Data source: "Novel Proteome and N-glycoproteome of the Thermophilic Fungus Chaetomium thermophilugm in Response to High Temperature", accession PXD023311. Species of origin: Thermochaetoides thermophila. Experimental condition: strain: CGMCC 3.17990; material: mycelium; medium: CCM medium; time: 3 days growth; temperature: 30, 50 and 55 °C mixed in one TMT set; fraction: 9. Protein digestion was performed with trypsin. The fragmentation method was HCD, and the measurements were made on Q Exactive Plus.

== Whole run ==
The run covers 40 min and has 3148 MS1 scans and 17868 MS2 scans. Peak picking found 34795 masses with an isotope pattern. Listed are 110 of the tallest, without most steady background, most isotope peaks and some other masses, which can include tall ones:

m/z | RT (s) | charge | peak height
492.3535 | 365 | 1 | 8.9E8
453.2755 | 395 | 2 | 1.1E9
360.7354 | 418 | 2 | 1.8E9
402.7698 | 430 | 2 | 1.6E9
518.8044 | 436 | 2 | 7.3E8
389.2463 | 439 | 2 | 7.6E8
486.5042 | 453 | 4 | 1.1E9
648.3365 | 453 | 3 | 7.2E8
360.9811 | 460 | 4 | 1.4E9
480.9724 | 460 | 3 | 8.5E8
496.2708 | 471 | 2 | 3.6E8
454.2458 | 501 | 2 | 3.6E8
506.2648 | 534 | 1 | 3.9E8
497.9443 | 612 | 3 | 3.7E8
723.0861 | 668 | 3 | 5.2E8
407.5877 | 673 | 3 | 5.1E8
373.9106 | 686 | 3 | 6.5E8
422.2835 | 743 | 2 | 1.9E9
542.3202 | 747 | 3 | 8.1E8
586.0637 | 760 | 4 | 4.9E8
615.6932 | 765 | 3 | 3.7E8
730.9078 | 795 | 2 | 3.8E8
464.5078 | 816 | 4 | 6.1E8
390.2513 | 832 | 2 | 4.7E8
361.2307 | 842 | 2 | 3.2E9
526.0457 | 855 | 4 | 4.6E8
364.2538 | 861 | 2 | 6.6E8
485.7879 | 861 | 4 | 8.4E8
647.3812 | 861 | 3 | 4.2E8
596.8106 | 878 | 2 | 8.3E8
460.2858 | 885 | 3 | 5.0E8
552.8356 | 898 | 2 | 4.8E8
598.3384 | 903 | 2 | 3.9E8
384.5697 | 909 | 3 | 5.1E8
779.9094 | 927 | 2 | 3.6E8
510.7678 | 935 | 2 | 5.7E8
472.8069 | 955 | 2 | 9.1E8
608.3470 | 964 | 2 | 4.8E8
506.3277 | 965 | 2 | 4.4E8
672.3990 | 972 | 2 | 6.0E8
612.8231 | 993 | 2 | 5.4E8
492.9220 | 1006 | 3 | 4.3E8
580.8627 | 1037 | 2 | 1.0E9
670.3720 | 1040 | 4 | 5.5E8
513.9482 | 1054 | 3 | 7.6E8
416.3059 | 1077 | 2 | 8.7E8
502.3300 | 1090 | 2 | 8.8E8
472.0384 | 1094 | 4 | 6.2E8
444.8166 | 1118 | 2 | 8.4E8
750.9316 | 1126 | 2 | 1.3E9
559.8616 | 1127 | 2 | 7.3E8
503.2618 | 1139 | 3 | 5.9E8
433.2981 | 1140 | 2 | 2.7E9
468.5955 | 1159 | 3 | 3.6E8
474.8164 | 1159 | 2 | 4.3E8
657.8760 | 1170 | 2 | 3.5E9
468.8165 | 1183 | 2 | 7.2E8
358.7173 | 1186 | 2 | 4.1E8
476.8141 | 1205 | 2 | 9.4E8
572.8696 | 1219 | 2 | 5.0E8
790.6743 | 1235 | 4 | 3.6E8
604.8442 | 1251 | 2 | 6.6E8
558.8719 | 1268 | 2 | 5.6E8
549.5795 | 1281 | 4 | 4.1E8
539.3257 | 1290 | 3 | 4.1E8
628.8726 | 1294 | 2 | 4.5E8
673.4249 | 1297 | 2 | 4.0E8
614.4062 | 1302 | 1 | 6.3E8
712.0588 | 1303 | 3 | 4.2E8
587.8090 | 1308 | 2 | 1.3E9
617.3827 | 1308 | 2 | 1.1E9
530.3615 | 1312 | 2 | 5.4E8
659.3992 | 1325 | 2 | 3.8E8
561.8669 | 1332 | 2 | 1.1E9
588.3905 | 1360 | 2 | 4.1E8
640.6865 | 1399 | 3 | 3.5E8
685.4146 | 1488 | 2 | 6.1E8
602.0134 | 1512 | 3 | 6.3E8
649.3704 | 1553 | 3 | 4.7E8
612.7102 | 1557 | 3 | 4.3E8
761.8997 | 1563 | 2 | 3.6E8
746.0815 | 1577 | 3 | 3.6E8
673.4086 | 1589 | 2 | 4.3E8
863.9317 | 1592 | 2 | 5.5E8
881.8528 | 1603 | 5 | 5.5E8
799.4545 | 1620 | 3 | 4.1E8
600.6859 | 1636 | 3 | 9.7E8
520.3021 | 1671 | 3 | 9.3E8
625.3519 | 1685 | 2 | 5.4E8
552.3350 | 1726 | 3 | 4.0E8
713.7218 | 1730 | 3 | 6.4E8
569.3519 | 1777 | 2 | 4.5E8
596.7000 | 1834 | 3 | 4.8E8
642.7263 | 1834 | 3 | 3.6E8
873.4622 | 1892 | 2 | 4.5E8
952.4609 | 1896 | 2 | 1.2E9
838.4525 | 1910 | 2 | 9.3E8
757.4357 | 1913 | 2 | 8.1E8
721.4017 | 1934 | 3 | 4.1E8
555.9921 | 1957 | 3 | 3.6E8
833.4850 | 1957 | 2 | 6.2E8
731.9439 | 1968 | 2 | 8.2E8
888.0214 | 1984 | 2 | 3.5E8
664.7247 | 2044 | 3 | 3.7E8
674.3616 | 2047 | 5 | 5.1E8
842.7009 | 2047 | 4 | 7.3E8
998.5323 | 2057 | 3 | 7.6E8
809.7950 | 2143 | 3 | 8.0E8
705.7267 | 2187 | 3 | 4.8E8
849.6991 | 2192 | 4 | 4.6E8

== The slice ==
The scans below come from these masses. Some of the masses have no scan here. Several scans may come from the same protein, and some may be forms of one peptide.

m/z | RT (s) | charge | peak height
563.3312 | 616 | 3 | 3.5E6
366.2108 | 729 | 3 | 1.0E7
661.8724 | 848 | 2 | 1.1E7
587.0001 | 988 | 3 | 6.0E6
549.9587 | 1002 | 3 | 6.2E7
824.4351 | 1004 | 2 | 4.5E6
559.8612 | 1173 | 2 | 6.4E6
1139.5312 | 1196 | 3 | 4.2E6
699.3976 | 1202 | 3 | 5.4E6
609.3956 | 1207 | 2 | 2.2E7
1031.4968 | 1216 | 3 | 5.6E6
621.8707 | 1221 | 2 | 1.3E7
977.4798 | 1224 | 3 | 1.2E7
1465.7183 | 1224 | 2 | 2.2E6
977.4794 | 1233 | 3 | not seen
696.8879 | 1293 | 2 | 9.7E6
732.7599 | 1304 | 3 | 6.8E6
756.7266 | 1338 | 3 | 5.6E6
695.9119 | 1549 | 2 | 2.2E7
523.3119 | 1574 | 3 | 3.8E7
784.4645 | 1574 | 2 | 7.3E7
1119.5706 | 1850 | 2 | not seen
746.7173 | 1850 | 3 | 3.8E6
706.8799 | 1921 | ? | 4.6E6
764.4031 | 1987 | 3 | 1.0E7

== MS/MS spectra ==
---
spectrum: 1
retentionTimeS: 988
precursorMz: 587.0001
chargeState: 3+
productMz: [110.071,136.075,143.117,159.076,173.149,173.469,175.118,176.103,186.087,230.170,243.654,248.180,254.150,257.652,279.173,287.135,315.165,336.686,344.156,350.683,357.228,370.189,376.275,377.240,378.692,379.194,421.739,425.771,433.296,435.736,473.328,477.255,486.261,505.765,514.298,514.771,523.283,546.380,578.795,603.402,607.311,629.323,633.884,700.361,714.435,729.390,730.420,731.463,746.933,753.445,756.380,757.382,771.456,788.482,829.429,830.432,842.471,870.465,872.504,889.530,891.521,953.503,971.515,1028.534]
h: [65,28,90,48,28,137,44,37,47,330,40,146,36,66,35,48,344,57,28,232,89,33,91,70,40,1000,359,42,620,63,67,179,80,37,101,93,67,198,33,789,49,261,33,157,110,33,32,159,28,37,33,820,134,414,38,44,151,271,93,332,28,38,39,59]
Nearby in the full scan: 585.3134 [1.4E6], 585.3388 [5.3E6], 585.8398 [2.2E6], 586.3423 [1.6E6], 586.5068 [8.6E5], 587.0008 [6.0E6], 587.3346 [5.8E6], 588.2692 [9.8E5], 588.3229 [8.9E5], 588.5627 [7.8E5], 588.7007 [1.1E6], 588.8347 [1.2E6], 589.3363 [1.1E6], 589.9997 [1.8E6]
Assigned peaks: -
Peptide: unassigned

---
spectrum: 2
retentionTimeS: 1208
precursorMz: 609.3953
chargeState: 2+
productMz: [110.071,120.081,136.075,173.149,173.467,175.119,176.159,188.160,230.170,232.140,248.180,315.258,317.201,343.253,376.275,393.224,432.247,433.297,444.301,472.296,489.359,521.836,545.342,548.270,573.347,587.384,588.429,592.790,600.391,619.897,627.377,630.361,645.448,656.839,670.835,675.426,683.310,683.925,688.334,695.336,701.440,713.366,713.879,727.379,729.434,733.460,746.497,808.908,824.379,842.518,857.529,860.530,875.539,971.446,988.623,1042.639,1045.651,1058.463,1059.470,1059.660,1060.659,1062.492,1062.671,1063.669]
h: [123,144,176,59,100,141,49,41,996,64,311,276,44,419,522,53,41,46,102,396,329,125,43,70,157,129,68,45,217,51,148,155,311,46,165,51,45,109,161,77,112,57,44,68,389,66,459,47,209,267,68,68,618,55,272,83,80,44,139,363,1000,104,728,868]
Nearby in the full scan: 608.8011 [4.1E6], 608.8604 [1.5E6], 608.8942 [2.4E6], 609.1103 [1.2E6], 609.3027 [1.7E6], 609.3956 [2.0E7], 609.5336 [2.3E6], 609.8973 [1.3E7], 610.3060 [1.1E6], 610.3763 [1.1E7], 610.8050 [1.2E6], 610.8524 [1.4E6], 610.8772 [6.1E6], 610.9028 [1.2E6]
Assigned peaks:
y1 +K[TMT6plex] 376.275
y2 +L 489.359
y3 +V 588.429
y4 +G 645.448
y5 +T 746.497
y6 +E 875.539
b1 +[TMT6plex]-I 343.253
b2 +E 472.296
b3 +T 573.347
b4 +G 630.361
b5 +V 729.434
b6 +L 842.518
y6-H2O 857.529
a1 315.258
a2 444.301
a5 701.440
parent-H2O++ 600.391
whole tag 230.170
Peptide: [TMT6plex]-IETGVLK[TMT6plex] (highly likely)

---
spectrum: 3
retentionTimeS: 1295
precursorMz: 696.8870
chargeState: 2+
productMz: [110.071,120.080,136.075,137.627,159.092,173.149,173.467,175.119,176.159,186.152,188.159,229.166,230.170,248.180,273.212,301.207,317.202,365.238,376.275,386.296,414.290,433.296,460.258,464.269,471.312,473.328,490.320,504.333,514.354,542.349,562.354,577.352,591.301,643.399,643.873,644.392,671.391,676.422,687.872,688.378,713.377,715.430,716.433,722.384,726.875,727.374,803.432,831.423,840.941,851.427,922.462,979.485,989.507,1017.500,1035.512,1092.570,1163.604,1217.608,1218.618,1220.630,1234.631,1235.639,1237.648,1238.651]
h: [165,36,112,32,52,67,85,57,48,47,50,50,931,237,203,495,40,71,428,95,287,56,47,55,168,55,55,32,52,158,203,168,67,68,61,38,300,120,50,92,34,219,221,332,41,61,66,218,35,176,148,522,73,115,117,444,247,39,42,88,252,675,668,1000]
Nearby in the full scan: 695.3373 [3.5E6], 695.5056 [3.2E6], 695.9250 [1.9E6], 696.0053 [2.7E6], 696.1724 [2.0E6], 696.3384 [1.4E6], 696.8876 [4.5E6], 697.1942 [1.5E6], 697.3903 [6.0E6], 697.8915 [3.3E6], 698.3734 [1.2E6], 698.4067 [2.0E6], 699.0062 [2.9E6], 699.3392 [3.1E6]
Assigned peaks:
y1 +K[TMT6plex] 376.275
y2 +W 562.354
y3 +C[Carbamidomethyl] 722.384
y4 +E 851.427
y5 +A 922.462
y6 +G 979.485
y7 +L 1092.570
b1 +[TMT6plex]-A 301.207
b2 +L 414.290
b3 +G 471.312
b4 +A 542.349
b5 +E 671.391
b6 +C[Carbamidomethyl] 831.423
b7 +W 1017.500
a1 273.212
a2 386.296
a4 514.354
a5 643.399
a6 803.432
a7 989.507
parent-NH3++ 688.378
imm. W 159.092
whole tag 230.170
Peptide: [TMT6plex]-ALGAEC[Carbamidomethyl]WK[TMT6plex] (almost certain)
From: 3-keto-steroid reductase (CTHT_0040790, G0SA28, Chaetomium thermophilum)

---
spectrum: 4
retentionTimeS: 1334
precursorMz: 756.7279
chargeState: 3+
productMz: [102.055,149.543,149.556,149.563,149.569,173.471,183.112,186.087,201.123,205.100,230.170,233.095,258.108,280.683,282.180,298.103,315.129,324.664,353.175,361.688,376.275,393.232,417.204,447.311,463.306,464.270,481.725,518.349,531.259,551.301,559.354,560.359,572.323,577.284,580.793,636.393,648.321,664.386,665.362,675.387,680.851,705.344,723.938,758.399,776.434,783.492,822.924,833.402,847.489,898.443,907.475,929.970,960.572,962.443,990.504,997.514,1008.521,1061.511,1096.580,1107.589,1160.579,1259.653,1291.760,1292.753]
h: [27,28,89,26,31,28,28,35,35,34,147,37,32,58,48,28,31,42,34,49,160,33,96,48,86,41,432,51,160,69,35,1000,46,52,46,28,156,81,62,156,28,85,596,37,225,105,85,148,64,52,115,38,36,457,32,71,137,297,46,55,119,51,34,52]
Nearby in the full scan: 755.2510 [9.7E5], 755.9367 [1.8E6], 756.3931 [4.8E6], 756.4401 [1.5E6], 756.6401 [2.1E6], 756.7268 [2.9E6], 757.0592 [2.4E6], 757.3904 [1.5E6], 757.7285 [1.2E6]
Assigned peaks:
y1 +K[TMT6plex] 376.275
y2 +S 463.306
y3 +P 560.359
y3++ 280.683
y4 +D 675.387
y5 +T 776.434
y6 +M 907.475
y7 +T 1008.521
y8 +V 1107.589
b3 +[TMT6plex]-AM[Oxidation]E 577.284
b4 +A 648.321
b5 +G 705.344
b6 +Q 833.402
b7 +E 962.443
b8 +V 1061.511
b9 +V 1160.579
b10 +V 1259.653
y7-H2O 990.504
b7-CH4SO 898.443
b8-CH4SO 997.514
b9-CH4SO 1096.580
VT-H2O internal 183.112
GQ internal 186.087
VT internal 201.123
TM-CO internal 205.100
TM internal 233.095
QE internal 258.108
GQE internal 315.129
imm. E 102.055
whole tag 230.170
Peptide: [TMT6plex]-AM[Oxidation]EAGQEVVVTMTDPSK[TMT6plex] via the M+1 peak (almost certain)
From: Serine-type endopeptidase-like protein (CTHT_0039850, G0S8P3, Chaetomium thermophilum)

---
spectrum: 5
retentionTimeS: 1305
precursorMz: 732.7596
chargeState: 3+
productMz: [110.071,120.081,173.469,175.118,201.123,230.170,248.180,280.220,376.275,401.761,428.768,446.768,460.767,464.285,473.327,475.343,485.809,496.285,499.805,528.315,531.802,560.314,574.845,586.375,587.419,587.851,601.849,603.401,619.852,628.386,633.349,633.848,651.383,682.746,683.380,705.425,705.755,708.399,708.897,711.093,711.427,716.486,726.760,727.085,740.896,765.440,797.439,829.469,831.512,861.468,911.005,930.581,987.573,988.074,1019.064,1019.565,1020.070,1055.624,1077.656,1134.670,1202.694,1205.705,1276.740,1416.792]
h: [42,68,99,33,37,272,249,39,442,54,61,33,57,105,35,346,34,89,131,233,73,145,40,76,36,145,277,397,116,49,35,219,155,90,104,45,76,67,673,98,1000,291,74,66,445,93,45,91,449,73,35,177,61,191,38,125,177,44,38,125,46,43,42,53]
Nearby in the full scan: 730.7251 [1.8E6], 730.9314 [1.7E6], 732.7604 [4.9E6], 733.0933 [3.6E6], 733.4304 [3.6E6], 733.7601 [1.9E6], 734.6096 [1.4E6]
Assigned peaks:
y1 +K[TMT6plex] 376.275
y2 +V 475.343
y3 +Q 603.401
y4 +I 716.486
y5 +D 831.512
y6 +V 930.581
y7 +F 1077.656
y8 +G 1134.670
y9 +A 1205.705
y10 +A 1276.740
b4++ 460.767
b5++ +A 496.285
b6++ +A 531.802
b7++ +G 560.314
b8++ +F 633.848
b9++ +V 683.380
b10++ +D 740.896
b11++ +I 797.439
b12++ +Q 861.468
b13++ +V 911.005
y3-NH3 586.375
b7-CH4SO 1055.624
b8-CH4SO 1202.694
b10-CH4SO 1416.792
parent-CH4SO+++ 711.427
parent-H2O+++ 726.760
parent-NH3+++ 727.085
imm. F 120.081
whole tag 230.170
Peptide: [TMT6plex]-K[TMT6plex]GM[Oxidation]EAAGFVDIQVK[TMT6plex] (almost certain)
From: Methyltransferase-like protein (CTHT_0072220, G0SFV0, Chaetomium thermophilum)

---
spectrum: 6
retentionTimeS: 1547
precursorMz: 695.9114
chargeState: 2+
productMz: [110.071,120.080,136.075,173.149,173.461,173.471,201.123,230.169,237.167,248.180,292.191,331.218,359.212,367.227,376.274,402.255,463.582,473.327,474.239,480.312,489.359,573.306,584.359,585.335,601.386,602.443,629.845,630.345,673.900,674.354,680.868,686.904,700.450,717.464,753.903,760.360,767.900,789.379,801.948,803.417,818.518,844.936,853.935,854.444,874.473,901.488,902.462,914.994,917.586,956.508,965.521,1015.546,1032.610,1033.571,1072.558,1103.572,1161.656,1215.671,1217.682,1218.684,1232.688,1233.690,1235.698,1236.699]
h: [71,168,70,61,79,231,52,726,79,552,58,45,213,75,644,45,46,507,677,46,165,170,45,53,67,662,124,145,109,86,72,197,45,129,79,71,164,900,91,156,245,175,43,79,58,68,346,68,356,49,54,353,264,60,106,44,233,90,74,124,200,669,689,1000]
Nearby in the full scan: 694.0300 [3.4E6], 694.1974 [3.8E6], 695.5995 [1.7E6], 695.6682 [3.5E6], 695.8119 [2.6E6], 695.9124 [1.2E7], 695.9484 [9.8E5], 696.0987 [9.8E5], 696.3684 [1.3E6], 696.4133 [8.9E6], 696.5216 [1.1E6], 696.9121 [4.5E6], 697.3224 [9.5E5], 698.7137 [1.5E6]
Assigned peaks:
y1 +K[TMT6plex] 376.274
y2 +L 489.359
y3 +L 602.443
y4 +D 717.464
y5 +T 818.518
y6 +V 917.586
y7 +D 1032.610
b1 +[TMT6plex]-E 359.212
b2 +D 474.239
b3 +V 573.306
b4 +T 674.354
b5 +D 789.379
b6 +L 902.462
b7 +L 1015.546
a1 331.218
a6 874.473
parent-H2O++ 686.904
VT internal 201.123
whole tag 230.169
Peptide: [TMT6plex]-EDVTDLLK[TMT6plex] (almost certain)
From: serine--tRNA ligase (CTHT_0028030, G0S7G2, Chaetomium thermophilum)

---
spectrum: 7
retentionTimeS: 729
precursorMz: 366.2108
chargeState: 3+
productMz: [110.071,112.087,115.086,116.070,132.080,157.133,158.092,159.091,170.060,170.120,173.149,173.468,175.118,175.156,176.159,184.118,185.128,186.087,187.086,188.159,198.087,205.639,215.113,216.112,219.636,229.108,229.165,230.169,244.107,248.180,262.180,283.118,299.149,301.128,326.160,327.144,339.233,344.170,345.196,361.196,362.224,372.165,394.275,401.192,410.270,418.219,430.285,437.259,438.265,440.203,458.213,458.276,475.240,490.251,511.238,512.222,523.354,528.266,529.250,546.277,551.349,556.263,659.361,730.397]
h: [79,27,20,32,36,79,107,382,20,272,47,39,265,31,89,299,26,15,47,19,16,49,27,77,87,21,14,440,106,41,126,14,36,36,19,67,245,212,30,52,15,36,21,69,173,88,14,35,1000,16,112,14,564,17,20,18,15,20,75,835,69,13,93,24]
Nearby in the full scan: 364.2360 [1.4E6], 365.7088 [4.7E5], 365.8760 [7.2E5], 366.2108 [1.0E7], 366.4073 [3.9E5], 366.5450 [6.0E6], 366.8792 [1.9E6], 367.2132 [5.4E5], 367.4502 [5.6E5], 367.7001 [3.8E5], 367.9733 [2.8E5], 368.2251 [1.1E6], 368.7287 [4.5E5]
Assigned peaks:
y1 +R 175.118
y2 +W 361.196
y3 +G 418.219
y4 +G 475.240
y5 +A 546.277
y6 +L 659.361
y7 +A 730.397
b1++ +[TMT6plex]-H 184.118
b2 +A 438.265
b2++ 219.636
b3 +L 551.349
y1-NH3 158.092
y2-NH3 344.170
y3-NH3 401.192
y4-NH3 458.213
y5-NH3 529.250
a1 339.233
a2 410.270
a3 523.354
AL-CO internal 157.133
AL internal 185.128
AGG internal 186.087
GW-CO internal 216.112
GW internal 244.107
GGW internal 301.128
AGGW internal 372.165
imm. H 110.071
imm. R-NH3 112.087
imm. W 159.091
whole tag 230.169
Peptide: [TMT6plex]-HALAGGWR (almost certain)
From: Reductase-like protein (CTHT_0041900, G0SAD6, Chaetomium thermophilum)

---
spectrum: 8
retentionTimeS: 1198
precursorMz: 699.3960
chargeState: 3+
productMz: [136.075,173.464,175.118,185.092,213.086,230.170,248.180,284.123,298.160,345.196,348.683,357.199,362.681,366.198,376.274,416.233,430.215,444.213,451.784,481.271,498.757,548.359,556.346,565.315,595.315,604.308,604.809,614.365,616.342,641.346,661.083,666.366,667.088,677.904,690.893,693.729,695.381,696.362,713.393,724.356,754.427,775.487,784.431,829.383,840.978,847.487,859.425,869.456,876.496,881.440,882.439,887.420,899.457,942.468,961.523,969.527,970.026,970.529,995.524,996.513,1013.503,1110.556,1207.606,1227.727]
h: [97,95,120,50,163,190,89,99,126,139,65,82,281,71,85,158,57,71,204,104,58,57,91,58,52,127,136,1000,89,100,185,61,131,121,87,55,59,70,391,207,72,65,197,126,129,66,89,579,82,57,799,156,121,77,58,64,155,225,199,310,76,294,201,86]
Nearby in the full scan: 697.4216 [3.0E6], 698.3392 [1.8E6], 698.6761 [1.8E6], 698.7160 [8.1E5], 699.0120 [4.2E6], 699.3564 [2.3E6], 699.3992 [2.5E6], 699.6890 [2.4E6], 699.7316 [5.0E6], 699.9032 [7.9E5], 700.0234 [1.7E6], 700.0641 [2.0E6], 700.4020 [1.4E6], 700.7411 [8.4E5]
Assigned peaks:
y1 +R 175.118
y5++ 451.784
y8 +PID 1227.727
y8++ 614.365
y12++ 840.978
y13++ +A 876.496
b1 +[TMT6plex]-D 345.196
b2 +A 416.233
b4 +PQ 641.346
b5 +I 754.427
b6 +D 869.456
b13++ 961.523
whole tag 230.170
Peptide: [TMT6plex]-DAPQIDPIDEQLK[TMT6plex]R (almost certain)
From: Actin-related protein (CTHT_0007280, G0RYN1, Chaetomium thermophilum)
Probably co-isolated: [TMT6plex]-NHNEYPPAISQEFYR (3+, m/z 698.67): b2 481.271, b3 595.315, b4 724.356, y6 829.383, b5 887.420, y7 942.468, y8 1013.503, y9 1110.556, y10 1207.606

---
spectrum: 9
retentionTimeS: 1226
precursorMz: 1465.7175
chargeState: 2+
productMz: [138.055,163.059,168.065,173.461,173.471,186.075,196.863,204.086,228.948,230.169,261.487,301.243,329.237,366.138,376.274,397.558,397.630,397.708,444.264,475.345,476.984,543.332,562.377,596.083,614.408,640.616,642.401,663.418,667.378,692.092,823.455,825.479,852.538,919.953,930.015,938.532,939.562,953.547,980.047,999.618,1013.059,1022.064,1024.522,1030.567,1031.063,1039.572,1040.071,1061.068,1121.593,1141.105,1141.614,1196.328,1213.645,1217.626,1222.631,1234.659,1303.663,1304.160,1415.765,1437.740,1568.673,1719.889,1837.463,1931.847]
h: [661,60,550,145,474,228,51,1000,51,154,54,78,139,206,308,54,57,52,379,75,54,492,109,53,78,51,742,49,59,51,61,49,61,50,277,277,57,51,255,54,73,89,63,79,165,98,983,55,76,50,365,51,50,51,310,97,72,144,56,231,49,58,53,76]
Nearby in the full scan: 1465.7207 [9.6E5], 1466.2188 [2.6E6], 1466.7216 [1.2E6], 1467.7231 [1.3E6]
Assigned peaks:
y1 +K[TMT6plex] 376.274
y2 +V 475.345
y3 +S 562.377
y4 +T 663.418
y5 +C[Carbamidomethyl] 823.455
y7 +SN 1024.522
y9 +PL 1234.659
y10++ +V 667.378
b1 +[TMT6plex]-V 329.237
b2 +D 444.264
b3 +V 543.332
b4 +V 642.401
b6 +PL 852.538
b7 +S 939.562
b9 +NC[Carbamidomethyl] 1213.645
y9-NH3 1217.626
y11-NH3 1415.765
a1 301.243
a4 614.408
oxonium HexNAc fragment 138.055
oxonium HexNAc-2H2O 168.065
oxonium HexNAc-H2O 186.075
oxonium HexNAc 204.086
oxonium HexHexNAc 366.138
Y0++ 938.532
Y1++ 1040.071
Y2++ 1141.614
Y3++ 1222.631
Y4++ 1303.663
whole tag 230.169
Y4++ isotope 1304.160
Peptide: [TMT6plex]-VDVVPLSN[Glycan:HexNAc2Hex4]C[Carbamidomethyl]TSVK[TMT6plex] (highly likely)
From: Serine-type endopeptidase-like protein (CTHT_0039850, G0S8P3, Chaetomium thermophilum)

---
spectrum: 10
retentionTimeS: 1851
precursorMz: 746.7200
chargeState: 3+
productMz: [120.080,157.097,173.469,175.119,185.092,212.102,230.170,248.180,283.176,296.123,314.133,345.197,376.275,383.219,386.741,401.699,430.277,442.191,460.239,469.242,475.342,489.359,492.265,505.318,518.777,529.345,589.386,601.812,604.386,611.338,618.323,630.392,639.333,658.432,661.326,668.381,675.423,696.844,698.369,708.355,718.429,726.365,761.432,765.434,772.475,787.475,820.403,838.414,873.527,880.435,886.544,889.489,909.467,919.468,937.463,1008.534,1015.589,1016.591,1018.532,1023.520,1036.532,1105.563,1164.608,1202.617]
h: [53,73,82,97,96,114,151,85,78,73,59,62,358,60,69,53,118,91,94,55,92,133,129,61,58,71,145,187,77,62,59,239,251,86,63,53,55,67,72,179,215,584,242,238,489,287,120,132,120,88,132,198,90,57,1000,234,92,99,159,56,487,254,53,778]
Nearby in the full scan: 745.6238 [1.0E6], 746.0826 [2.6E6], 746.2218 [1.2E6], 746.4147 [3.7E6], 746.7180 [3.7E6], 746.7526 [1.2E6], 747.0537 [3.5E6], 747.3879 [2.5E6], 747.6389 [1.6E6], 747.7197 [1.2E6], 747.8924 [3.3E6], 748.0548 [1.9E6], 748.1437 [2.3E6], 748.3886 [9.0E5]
Assigned peaks:
y1 +R 175.119
y4 +AAL 430.277
y5 +V 529.345
y6 +T 630.392
y7 +M 761.432
y8 +Q 889.489
y9 +E 1018.532
y10 +S 1105.563
y11 +P 1202.617
y11++ 601.812
b1 +[TMT6plex]-D 345.197
b2 +F 492.265
b3 +F 639.333
b4 +S 726.365
b6 +PG 880.435
b7 +G 937.463
b8 +V 1036.532
b4-H2O 708.355
a3 611.338
a4 698.369
a7 909.467
a8 1008.534
GV internal 157.097
SP internal 185.092
PGG internal 212.102
PSE-H2O internal 296.123
PSE internal 314.133
PSEQ internal 442.191
imm. F 120.080
whole tag 230.170
Peptide: [TMT6plex]-DFFSPGGVPSEQMTVAALR (almost certain)
From: Uncharacterized protein (CTHT_0060050, G0SEX6, Chaetomium thermophilum)
Probably co-isolated: [TMT6plex]-TITLEVESSDTIENVK[TMT6plex] (3+, m/z 746.08): y1 376.275, y2 475.342, y3 589.386, b4 658.432, y4 718.429, b5 787.475, b6 886.544, b7 1015.589

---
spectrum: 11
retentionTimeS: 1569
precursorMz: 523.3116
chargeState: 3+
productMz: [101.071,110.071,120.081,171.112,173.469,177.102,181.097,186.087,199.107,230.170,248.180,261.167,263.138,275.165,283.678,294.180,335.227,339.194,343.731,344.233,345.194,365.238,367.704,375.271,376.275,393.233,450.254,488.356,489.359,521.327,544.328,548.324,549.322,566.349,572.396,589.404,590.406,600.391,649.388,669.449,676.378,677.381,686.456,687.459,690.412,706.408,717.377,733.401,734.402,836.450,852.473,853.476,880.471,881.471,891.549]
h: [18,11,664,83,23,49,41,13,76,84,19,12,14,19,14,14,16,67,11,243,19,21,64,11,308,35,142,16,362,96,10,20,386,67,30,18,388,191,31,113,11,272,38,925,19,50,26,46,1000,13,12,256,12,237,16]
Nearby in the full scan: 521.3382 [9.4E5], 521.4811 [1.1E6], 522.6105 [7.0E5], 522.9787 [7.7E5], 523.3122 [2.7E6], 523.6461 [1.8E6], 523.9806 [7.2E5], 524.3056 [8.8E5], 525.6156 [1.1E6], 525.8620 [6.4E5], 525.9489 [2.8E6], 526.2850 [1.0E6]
Assigned peaks:
y1 +K[TMT6plex] 376.275
y2 +L 489.359
y3 +T 590.406
y4 +P 687.459
y4++ 344.233
y6 +GF 891.549
b1 +[TMT6plex]-Y 393.233
b2 +G 450.254
b3 +V 549.322
b4 +Q 677.381
b5 +G 734.402
b6 +F 881.471
y3-H2O 572.396
y4-H2O 669.449
y4-H2O++ 335.227
b5-NH3 717.377
a1 365.238
a3 521.327
a4 649.388
a5 706.408
a6 853.476
PT-CO internal 171.112
PT-H2O internal 181.097
QG internal 186.087
PT internal 199.107
imm. Q 101.071
imm. F 120.081
whole tag 230.170
Peptide: [TMT6plex]-YGVQGFPTLK[TMT6plex] (almost certain)
From: protein disulfide-isomerase (CTHT_0065740, G0SGB6, Chaetomium thermophilum)

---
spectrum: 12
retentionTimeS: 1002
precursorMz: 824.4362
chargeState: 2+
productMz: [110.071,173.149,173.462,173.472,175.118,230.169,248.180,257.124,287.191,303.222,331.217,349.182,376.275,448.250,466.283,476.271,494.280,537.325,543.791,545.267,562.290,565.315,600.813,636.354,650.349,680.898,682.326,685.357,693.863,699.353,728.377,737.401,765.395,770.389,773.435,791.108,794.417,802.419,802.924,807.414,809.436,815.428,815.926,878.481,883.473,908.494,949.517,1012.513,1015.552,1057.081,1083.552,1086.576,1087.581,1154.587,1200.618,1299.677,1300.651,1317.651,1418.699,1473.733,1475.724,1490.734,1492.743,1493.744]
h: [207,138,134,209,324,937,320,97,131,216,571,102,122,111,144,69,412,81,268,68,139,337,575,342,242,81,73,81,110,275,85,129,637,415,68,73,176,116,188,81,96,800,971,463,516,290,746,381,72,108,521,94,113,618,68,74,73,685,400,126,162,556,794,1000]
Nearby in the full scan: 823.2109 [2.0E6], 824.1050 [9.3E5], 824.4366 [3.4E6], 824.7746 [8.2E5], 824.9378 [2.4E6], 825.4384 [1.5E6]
Assigned peaks:
y1 +R 175.118
y3 +SS 349.182
y4 +V 448.250
y5 +N 562.290
y6 +H 699.353
y7 +A 770.389
y8 +I 883.473
y9 +E 1012.513
y10 +A 1083.552
y11 +A 1154.587
y12 +Y 1317.651
b1 +[TMT6plex]-T 331.217
b2 +Y 494.280
b3 +A 565.315
b4 +A 636.354
b5 +E 765.395
b6 +I 878.481
b7 +A 949.517
b8 +H 1086.576
b8++ 543.791
b9 +N 1200.618
b9++ 600.813
b10 +V 1299.677
b10++ 650.349
b11++ +S 693.863
y5-NH3 545.267
y6-NH3 682.326
b2-H2O 476.271
b12-H2O++ 728.377
a1 303.222
a2 466.283
a3 537.325
a5 737.401
parent-H2O++ 815.428
parent-NH3++ 815.926
imm. H 110.071
whole tag 230.169
b8 isotope 1087.581
Peptide: [TMT6plex]-TYAAEIAHNVSSR (almost certain)
From: 60S ribosomal protein L32-like protein (CTHT_0027000, G0S6V4, Chaetomium thermophilum)

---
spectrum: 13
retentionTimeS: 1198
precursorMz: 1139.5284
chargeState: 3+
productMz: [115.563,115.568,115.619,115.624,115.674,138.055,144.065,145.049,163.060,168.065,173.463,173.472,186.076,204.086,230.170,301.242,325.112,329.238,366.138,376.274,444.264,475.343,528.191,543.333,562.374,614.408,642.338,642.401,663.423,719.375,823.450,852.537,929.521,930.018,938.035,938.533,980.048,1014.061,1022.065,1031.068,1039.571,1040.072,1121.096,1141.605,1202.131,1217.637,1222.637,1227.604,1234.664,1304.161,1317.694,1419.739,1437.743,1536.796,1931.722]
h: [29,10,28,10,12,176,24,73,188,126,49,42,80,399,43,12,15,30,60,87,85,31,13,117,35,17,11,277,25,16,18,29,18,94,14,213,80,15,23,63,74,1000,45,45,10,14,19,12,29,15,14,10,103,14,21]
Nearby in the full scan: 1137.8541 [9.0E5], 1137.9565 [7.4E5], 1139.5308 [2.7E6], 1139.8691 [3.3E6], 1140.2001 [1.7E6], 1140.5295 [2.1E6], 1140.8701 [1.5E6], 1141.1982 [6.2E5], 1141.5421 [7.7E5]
Assigned peaks:
y1 +K[TMT6plex] 376.274
y2 +V 475.343
y3 +S 562.374
y4 +T 663.423
y5 +C[Carbamidomethyl] 823.450
y9 1234.664
b1 +[TMT6plex]-V 329.238
b2 +D 444.264
b3 +V 543.333
b4 +V 642.401
b6 +PL 852.537
y9-NH3 1217.637
a1 301.242
a4 614.408
oxonium HexNAc fragment 138.055
oxonium HexNAc fragment 144.065
oxonium HexNAc-2H2O 168.065
oxonium HexNAc-H2O 186.076
oxonium HexNAc 204.086
oxonium HexHexNAc 366.138
oxonium Hex2HexNAc 528.191
Y0++ 938.533
Y1++ 1040.072
Y2++ 1141.605
Y3++ 1222.637
whole tag 230.170
Peptide: [TMT6plex]-VDVVPLSN[Glycan:HexNAc2Hex7]C[Carbamidomethyl]TSVK[TMT6plex] (highly likely)
From: Serine-type endopeptidase-like protein (CTHT_0039850, G0S8P3, Chaetomium thermophilum)

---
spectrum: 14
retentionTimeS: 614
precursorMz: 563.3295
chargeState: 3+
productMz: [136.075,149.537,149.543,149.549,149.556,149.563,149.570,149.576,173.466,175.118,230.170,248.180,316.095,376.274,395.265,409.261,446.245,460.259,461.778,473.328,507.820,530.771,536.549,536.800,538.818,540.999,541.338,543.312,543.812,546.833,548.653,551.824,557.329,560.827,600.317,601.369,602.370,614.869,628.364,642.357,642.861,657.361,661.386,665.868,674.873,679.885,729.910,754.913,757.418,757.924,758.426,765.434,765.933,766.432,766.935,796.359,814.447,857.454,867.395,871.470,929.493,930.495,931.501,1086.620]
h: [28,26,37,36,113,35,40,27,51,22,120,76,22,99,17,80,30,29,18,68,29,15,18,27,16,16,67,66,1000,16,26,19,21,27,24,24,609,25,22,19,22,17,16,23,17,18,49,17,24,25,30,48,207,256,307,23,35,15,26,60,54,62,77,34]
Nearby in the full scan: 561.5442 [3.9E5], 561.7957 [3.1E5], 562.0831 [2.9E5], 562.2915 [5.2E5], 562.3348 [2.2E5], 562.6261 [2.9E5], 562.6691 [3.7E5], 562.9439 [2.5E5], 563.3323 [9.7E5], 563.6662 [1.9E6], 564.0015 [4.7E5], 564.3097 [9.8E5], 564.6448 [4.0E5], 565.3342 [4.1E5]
Assigned peaks:
y1 +K[TMT6plex] 376.274
y3 +PE 602.370
y6 +PGD 871.470
y7++ +K[TMT6plex] 614.869
b2 +[TMT6plex]-TE 460.259
b3++ +K[TMT6plex] 409.261
b6 +PGD 1086.620
b6++ 543.812
parent-H2O+++ 557.329
whole tag 230.170
Peptide: [TMT6plex]-TEK[TMT6plex]PGDPEK[TMT6plex] (highly likely)
From: Exocyst complex component EXO84 (CTHT_0034630, G0S6E5, Chaetomium thermophilum)

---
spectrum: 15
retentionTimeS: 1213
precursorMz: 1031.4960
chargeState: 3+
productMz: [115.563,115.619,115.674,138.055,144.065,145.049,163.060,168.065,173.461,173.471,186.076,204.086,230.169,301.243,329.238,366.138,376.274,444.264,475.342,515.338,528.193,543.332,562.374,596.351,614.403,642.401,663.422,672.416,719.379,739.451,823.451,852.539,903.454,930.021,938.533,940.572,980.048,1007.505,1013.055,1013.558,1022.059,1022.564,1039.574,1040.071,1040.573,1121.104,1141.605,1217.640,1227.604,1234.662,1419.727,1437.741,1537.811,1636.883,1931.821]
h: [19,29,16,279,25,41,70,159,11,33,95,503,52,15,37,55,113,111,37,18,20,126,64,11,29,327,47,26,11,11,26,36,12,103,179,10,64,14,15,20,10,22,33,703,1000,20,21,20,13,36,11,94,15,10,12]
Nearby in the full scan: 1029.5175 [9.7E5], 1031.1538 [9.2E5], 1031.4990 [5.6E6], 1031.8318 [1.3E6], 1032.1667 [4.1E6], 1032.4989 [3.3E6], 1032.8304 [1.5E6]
Assigned peaks:
y1 +K[TMT6plex] 376.274
y2 +V 475.342
y3 +S 562.374
y4 +T 663.422
y5 +C[Carbamidomethyl] 823.451
y9 1234.662
b1 +[TMT6plex]-V 329.238
b2 +D 444.264
b3 +V 543.332
b4 +V 642.401
b5 +P 739.451
b6 +L 852.539
y7-NH3 1007.505
y9-NH3 1217.640
a1 301.243
a3 515.338
a4 614.403
oxonium HexNAc fragment 138.055
oxonium HexNAc fragment 144.065
oxonium HexNAc-2H2O 168.065
oxonium HexNAc-H2O 186.076
oxonium HexNAc 204.086
oxonium HexHexNAc 366.138
oxonium Hex2HexNAc 528.193
Y0++ 938.533
Y1++ 1040.071
Y2++ 1141.605
whole tag 230.169
Y1++ isotope 1040.573
Peptide: [TMT6plex]-VDVVPLSN[Glycan:HexNAc2Hex5]C[Carbamidomethyl]TSVK[TMT6plex] (highly likely)
From: Serine-type endopeptidase-like protein (CTHT_0039850, G0S8P3, Chaetomium thermophilum)

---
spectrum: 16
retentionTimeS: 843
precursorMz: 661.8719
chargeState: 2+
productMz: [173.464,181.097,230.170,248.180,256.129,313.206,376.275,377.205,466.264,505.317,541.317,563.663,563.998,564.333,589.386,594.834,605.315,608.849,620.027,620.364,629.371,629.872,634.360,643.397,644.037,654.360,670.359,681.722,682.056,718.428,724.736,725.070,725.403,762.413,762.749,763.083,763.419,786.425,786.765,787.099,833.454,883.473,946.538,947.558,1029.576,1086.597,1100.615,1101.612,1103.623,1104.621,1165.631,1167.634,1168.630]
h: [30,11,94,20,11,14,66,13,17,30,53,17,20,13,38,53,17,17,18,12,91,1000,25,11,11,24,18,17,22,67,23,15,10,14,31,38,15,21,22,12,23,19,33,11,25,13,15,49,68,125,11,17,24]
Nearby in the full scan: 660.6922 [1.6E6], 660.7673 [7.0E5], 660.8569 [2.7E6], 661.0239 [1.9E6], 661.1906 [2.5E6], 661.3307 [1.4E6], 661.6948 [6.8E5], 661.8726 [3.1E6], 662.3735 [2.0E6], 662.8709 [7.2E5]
Assigned peaks:
y1 +K[TMT6plex] 376.275
y4 +GGV 589.386
y5 +E 718.428
y6 +D 833.454
y7 +L 946.538
b1 +[TMT6plex]-M[Oxidation] 377.205
b3 +LD 605.315
b3-CH4SO 541.317
b4-CH4SO 670.359
b7-CH4SO 883.473
parent-CH4SO++ 629.872
whole tag 230.170
Peptide: [TMT6plex]-M[Oxidation]LDEGGVK[TMT6plex] (highly likely)
From: DUF833 domain-containing protein (CTHT_0044750, G0S968, Chaetomium thermophilum)

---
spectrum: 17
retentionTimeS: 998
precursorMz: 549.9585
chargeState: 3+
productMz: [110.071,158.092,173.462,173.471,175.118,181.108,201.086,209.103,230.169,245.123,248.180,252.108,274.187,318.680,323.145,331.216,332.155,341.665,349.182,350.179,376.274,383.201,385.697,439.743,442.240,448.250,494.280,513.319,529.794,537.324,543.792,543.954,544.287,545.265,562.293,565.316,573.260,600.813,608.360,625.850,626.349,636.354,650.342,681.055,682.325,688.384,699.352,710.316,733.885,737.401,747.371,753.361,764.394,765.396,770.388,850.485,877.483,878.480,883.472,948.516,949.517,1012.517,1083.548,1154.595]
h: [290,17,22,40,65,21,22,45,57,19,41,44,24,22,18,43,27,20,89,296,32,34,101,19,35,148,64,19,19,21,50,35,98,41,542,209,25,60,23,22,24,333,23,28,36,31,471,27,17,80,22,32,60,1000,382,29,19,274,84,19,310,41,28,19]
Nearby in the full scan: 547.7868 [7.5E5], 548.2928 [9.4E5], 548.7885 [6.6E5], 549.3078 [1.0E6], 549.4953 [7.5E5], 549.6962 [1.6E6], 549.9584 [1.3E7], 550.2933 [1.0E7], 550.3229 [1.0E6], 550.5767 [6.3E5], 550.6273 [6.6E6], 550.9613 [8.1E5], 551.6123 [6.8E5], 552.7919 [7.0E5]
The same neutral mass as scan 12, at another charge and at about the same time. The peaks in common include that scan's y4, y5, y6, y7, y8, y9, y10 and y11.
Assigned peaks:
y1 +R 175.118
y3 +SS 349.182
y4 +V 448.250
y5 +N 562.293
y6 +H 699.352
y6++ 350.179
y7 +A 770.388
y7++ 385.697
y8 +I 883.472
y8++ 442.240
y9 +E 1012.517
y10 +A 1083.548
y11 +A 1154.595
b1 +[TMT6plex]-T 331.216
b2 +Y 494.280
b3 +A 565.316
b4 +A 636.354
b5 +E 765.396
b6 +I 878.480
b7 +A 949.517
b8++ +H 543.792
b9++ +N 600.813
b10++ +V 650.342
y1-NH3 158.092
y2-NH3 245.123
y3-NH3 332.155
y5-NH3 545.265
y6-NH3 682.325
y6-NH3++ 341.665
y7-NH3 753.361
a3 537.324
a4 608.360
a5 737.401
a6 850.485
parent-H2O+++ 543.954
parent-NH3+++ 544.287
AH-CO internal 181.108
AE internal 201.086
AH internal 209.103
HN internal 252.108
AHN internal 323.145
imm. H 110.071
whole tag 230.169
Peptide: [TMT6plex]-TYAAEIAHNVSSR (almost certain)
From: 60S ribosomal protein L32-like protein (CTHT_0027000, G0S6V4, Chaetomium thermophilum)

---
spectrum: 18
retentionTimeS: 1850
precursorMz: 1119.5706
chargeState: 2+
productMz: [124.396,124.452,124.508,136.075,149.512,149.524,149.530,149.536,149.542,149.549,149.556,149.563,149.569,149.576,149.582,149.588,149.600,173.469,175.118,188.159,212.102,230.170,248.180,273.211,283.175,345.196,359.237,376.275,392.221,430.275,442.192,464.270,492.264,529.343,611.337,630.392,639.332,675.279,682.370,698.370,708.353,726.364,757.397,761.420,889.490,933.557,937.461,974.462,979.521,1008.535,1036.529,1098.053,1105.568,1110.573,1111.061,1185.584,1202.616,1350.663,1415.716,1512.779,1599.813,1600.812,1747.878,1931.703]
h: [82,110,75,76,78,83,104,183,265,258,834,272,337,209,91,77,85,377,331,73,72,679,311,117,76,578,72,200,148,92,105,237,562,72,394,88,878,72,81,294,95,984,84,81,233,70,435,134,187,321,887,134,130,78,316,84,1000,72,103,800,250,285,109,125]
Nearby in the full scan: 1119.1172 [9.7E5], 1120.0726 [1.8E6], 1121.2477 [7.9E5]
The same neutral mass as scan 10, at another charge and at about the same time. The peaks in common include that scan's b8, y1, y4, y5, y6, y8, y10 and y11.
Assigned peaks:
y1 +R 175.118
y3 +AL 359.237
y4 +A 430.275
y5 +V 529.343
y6 +T 630.392
y8 +QM 889.490
y10 +SE 1105.568
y11 +P 1202.616
y14 +GGV 1415.716
y15 +P 1512.779
y16 +S 1599.813
b1 +[TMT6plex]-D 345.196
b2 +F 492.264
b3 +F 639.332
b4 +S 726.364
b7 +PGG 937.461
b8 +V 1036.529
y11-NH3 1185.584
b4-H2O 708.353
a2 464.270
a3 611.337
a4 698.370
a8 1008.535
parent-H2O++ 1110.573
parent-NH3++ 1111.061
PGG internal 212.102
PSEQ internal 442.192
whole tag 230.170
y16 isotope 1600.812
Peptide: [TMT6plex]-DFFSPGGVPSEQMTVAALR (almost certain)
From: Uncharacterized protein (CTHT_0060050, G0SEX6, Chaetomium thermophilum)

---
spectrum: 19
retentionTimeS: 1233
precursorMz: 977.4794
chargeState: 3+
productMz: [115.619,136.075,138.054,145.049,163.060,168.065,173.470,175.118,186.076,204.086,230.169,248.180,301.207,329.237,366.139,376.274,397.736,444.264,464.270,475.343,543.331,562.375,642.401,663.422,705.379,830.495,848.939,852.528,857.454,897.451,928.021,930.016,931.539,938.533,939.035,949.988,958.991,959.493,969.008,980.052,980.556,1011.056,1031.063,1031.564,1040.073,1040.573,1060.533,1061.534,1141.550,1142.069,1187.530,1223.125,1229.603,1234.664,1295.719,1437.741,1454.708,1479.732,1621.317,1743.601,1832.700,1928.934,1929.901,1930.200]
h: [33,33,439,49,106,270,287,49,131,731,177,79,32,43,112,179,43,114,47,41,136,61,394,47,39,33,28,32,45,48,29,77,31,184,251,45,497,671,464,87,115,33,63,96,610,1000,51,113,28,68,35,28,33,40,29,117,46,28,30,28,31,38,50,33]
Assigned peaks:
y1 +K[TMT6plex] 376.274
y2 +V 475.343
y3 +S 562.375
y4 +T 663.422
y9 1234.664
b1 +[TMT6plex]-V 329.237
b2 +D 444.264
b3 +V 543.331
b4 +V 642.401
b6 +PL 852.528
oxonium HexNAc fragment 138.054
oxonium HexNAc-2H2O 168.065
oxonium HexNAc-H2O 186.076
oxonium HexNAc 204.086
oxonium HexHexNAc 366.139
Y0++ 938.533
Y1++ 1040.073
whole tag 230.169
Y0++ isotope 939.035
Y1++ isotope 1040.573
Peptide: [TMT6plex]-VDVVPLSN[Glycan:HexNAc2Hex4]C[Carbamidomethyl]TSVK[TMT6plex] (highly likely)
From: Serine-type endopeptidase-like protein (CTHT_0039850, G0S8P3, Chaetomium thermophilum)

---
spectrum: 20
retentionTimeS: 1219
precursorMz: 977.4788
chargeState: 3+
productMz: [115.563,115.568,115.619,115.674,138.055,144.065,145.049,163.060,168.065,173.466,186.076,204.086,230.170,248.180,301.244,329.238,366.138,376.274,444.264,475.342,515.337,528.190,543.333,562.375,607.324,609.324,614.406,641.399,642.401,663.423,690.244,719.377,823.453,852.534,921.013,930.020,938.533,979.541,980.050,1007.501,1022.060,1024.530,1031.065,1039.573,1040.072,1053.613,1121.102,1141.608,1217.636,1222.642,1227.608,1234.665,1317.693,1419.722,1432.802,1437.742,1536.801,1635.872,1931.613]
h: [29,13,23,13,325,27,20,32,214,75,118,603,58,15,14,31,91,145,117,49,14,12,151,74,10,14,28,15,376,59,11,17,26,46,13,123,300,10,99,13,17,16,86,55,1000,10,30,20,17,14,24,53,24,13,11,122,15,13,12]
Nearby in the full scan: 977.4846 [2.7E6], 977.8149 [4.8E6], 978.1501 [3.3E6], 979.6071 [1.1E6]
Assigned peaks:
y1 +K[TMT6plex] 376.274
y2 +V 475.342
y3 +S 562.375
y4 +T 663.423
y5 +C[Carbamidomethyl] 823.453
y7 +SN 1024.530
y9 +PL 1234.665
y11 +VV 1432.802
b1 +[TMT6plex]-V 329.238
b2 +D 444.264
b3 +V 543.333
b4 +V 642.401
b6 +PL 852.534
b8 +SN 1053.613
y7-NH3 1007.501
y9-NH3 1217.636
y9-NH3++ 609.324
a1 301.244
a3 515.337
a4 614.406
oxonium HexNAc fragment 138.055
oxonium HexNAc fragment 144.065
oxonium HexNAc-2H2O 168.065
oxonium HexNAc-H2O 186.076
oxonium HexNAc 204.086
oxonium HexHexNAc 366.138
oxonium Hex2HexNAc 528.190
Y0++ 938.533
Y1++ 1040.072
Y2++ 1141.608
Y3++ 1222.642
whole tag 230.170
Peptide: [TMT6plex]-VDVVPLSN[Glycan:HexNAc2Hex4]C[Carbamidomethyl]TSVK[TMT6plex] (highly likely)
From: Serine-type endopeptidase-like protein (CTHT_0039850, G0S8P3, Chaetomium thermophilum)

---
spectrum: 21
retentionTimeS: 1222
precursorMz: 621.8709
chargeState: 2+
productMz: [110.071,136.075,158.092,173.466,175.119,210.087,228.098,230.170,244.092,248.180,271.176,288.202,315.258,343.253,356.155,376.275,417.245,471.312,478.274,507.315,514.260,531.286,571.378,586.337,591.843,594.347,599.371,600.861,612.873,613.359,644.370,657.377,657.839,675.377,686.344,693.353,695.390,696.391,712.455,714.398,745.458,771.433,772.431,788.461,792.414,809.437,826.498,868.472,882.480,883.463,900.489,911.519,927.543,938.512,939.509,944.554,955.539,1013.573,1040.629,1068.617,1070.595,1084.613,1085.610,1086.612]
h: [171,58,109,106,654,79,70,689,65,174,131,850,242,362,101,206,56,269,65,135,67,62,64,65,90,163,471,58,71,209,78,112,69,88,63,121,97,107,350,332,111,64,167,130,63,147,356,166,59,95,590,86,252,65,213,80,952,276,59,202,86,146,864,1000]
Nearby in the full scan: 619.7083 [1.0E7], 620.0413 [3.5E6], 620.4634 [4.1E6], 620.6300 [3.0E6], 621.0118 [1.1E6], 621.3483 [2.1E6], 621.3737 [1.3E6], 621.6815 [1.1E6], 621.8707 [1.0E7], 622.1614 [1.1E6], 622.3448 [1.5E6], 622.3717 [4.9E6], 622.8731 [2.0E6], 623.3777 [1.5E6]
Assigned peaks:
y1 +R 175.119
y2 +L 288.202
y3 +E 417.245
y4 +N 531.286
y5 +L 644.370
y6 +Q 772.431
y7 +Q 900.489
b1 +[TMT6plex]-I 343.253
b2 +Q 471.312
b3 +Q 599.371
b4 +L 712.455
b5 +N 826.498
b6 +E 955.539
b7 +L 1068.617
y1-NH3 158.092
y2-NH3 271.176
y4-NH3 514.260
y7-H2O 882.480
y7-NH3 883.463
b6-NH3 938.512
a1 315.258
a3 571.378
a6 927.543
a7 1040.629
parent-NH3++ 613.359
NE internal 244.092
whole tag 230.170
Peptide: [TMT6plex]-IQQLNELR (almost certain)
From: Uncharacterized protein (CTHT_0000880, G0RYX1, Chaetomium thermophilum)
Probably co-isolated: [TMT6plex]-LGEGAGPGAINTSMK[TMT6plex] (3+, m/z 621.01): y1 376.275, y2 507.315, b4 586.337, y3 594.347, b5 657.377, y4 695.390, b6 714.398, y5 809.437, b8 868.472, b9 939.509

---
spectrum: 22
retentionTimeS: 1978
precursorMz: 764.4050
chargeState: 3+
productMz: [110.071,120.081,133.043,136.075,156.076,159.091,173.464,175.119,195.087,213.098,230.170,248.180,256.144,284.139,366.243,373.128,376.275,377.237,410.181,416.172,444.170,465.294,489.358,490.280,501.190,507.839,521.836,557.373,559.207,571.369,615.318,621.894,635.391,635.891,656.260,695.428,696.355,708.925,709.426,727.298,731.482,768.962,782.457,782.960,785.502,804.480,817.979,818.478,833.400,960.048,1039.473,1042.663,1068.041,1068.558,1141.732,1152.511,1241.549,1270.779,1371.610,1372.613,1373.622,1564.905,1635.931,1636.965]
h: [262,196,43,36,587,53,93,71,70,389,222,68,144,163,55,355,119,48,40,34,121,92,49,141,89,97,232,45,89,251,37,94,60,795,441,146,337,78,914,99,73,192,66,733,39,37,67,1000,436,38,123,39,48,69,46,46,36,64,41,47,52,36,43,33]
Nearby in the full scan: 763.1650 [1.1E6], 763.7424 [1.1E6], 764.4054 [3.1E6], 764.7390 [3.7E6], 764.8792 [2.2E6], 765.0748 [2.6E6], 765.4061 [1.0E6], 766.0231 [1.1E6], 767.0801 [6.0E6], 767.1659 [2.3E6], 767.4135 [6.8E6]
Assigned peaks:
y1 +H 156.076
y2 +G 213.098
y3 +C[Carbamidomethyl] 373.128
y4 +W 559.207
y5 +P 656.260
y6 +A 727.298
b3 +[TMT6plex]-SGK[TMT6plex] 731.482
b3++ 366.243
b5++ +PT 465.294
b6 +L 1042.663
b6++ 521.836
b7 +V 1141.732
b7++ 571.369
b8 +E 1270.779
b8++ 635.891
b9++ +F 709.426
b10 +F 1564.905
b10++ 782.960
b11++ +A 818.478
b13++ +PW 960.048
y2-H2O 195.087
PW-CO internal 256.144
PW internal 284.139
PWC[Carbamidomethyl] internal 444.170
PWC[Carbamidomethyl]G internal 501.190
imm. H 110.071
imm. F 120.081
imm. C(cam) 133.043
imm. W 159.091
whole tag 230.170
Peptide: [TMT6plex]-SGK[TMT6plex]PTLVEFFAPWC[Carbamidomethyl]GH (almost certain)
From: protein disulfide-isomerase (CTHT_0065740, G0SGB6, Chaetomium thermophilum)

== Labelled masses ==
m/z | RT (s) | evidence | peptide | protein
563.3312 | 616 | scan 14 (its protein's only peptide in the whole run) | [TMT6plex]-TEK[TMT6plex]PGDPEK[TMT6plex] | Exocyst complex component EXO84 (G0S6E5) (rests on one peptide)
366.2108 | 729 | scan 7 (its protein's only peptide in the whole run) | [TMT6plex]-HALAGGWR | Reductase-like protein (G0SAD6) (rests on one peptide)
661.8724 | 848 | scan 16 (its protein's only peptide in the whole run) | [TMT6plex]-M[Oxidation]LDEGGVK[TMT6plex] | DUF833 domain-containing protein (G0S968) (rests on one peptide)
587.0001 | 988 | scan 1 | unassigned | -
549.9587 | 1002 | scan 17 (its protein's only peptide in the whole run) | [TMT6plex]-TYAAEIAHNVSSR | 60S ribosomal protein L32-like protein (G0S6V4) (rests on one peptide)
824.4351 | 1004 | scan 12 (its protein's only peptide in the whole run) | [TMT6plex]-TYAAEIAHNVSSR | 60S ribosomal protein L32-like protein (G0S6V4) (rests on one peptide)
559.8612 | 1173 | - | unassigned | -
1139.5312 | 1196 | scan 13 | [TMT6plex]-VDVVPLSN[Glycan:HexNAc2Hex7]C[Carbamidomethyl]TSVK[TMT6plex] | Serine-type endopeptidase-like protein (G0S8P3)
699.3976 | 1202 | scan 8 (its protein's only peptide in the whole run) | [TMT6plex]-DAPQIDPIDEQLK[TMT6plex]R | Actin-related protein (G0RYN1) (rests on one peptide)
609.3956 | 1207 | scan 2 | [TMT6plex]-IETGVLK[TMT6plex] | -
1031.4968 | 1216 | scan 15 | [TMT6plex]-VDVVPLSN[Glycan:HexNAc2Hex5]C[Carbamidomethyl]TSVK[TMT6plex] | Serine-type endopeptidase-like protein (G0S8P3)
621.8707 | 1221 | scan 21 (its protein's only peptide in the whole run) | [TMT6plex]-IQQLNELR | Uncharacterized protein (G0RYX1) (rests on one peptide)
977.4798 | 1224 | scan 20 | [TMT6plex]-VDVVPLSN[Glycan:HexNAc2Hex4]C[Carbamidomethyl]TSVK[TMT6plex] | Serine-type endopeptidase-like protein (G0S8P3)
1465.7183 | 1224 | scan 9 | [TMT6plex]-VDVVPLSN[Glycan:HexNAc2Hex4]C[Carbamidomethyl]TSVK[TMT6plex] | Serine-type endopeptidase-like protein (G0S8P3)
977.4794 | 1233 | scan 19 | [TMT6plex]-VDVVPLSN[Glycan:HexNAc2Hex4]C[Carbamidomethyl]TSVK[TMT6plex] | Serine-type endopeptidase-like protein (G0S8P3)
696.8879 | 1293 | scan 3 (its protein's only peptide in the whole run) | [TMT6plex]-ALGAEC[Carbamidomethyl]WK[TMT6plex] | 3-keto-steroid reductase (G0SA28) (rests on one peptide)
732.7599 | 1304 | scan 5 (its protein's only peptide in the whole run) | [TMT6plex]-K[TMT6plex]GM[Oxidation]EAAGFVDIQVK[TMT6plex] | Methyltransferase-like protein (G0SFV0) (rests on one peptide)
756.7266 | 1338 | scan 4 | [TMT6plex]-AM[Oxidation]EAGQEVVVTMTDPSK[TMT6plex] via the M+1 peak | Serine-type endopeptidase-like protein (G0S8P3)
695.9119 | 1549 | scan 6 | [TMT6plex]-EDVTDLLK[TMT6plex] | serine--tRNA ligase (G0S7G2)
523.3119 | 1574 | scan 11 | [TMT6plex]-YGVQGFPTLK[TMT6plex] | protein disulfide-isomerase (G0SGB6)
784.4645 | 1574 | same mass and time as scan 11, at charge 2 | [TMT6plex]-YGVQGFPTLK[TMT6plex] | protein disulfide-isomerase (G0SGB6)
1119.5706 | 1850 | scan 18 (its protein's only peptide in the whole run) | [TMT6plex]-DFFSPGGVPSEQMTVAALR | Uncharacterized protein (G0SEX6) (rests on one peptide)
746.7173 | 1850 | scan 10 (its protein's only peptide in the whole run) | [TMT6plex]-DFFSPGGVPSEQMTVAALR | Uncharacterized protein (G0SEX6) (rests on one peptide)
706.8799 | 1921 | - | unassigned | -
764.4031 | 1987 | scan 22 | [TMT6plex]-SGK[TMT6plex]PTLVEFFAPWC[Carbamidomethyl]GH | protein disulfide-isomerase (G0SGB6)

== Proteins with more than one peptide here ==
- Scans 4, 9, 13, 15, 19 and 20: 2 peptides of Serine-type endopeptidase-like protein (CTHT_0039850, G0S8P3, Chaetomium thermophilum). These scans cover residues 459-475 and 800-812 of its 919 residues.
- Scans 11 and 22: 2 peptides of protein disulfide-isomerase (CTHT_0065740, G0SGB6, Chaetomium thermophilum). These scans cover residues 37-52 and 91-100 of its 372 residues.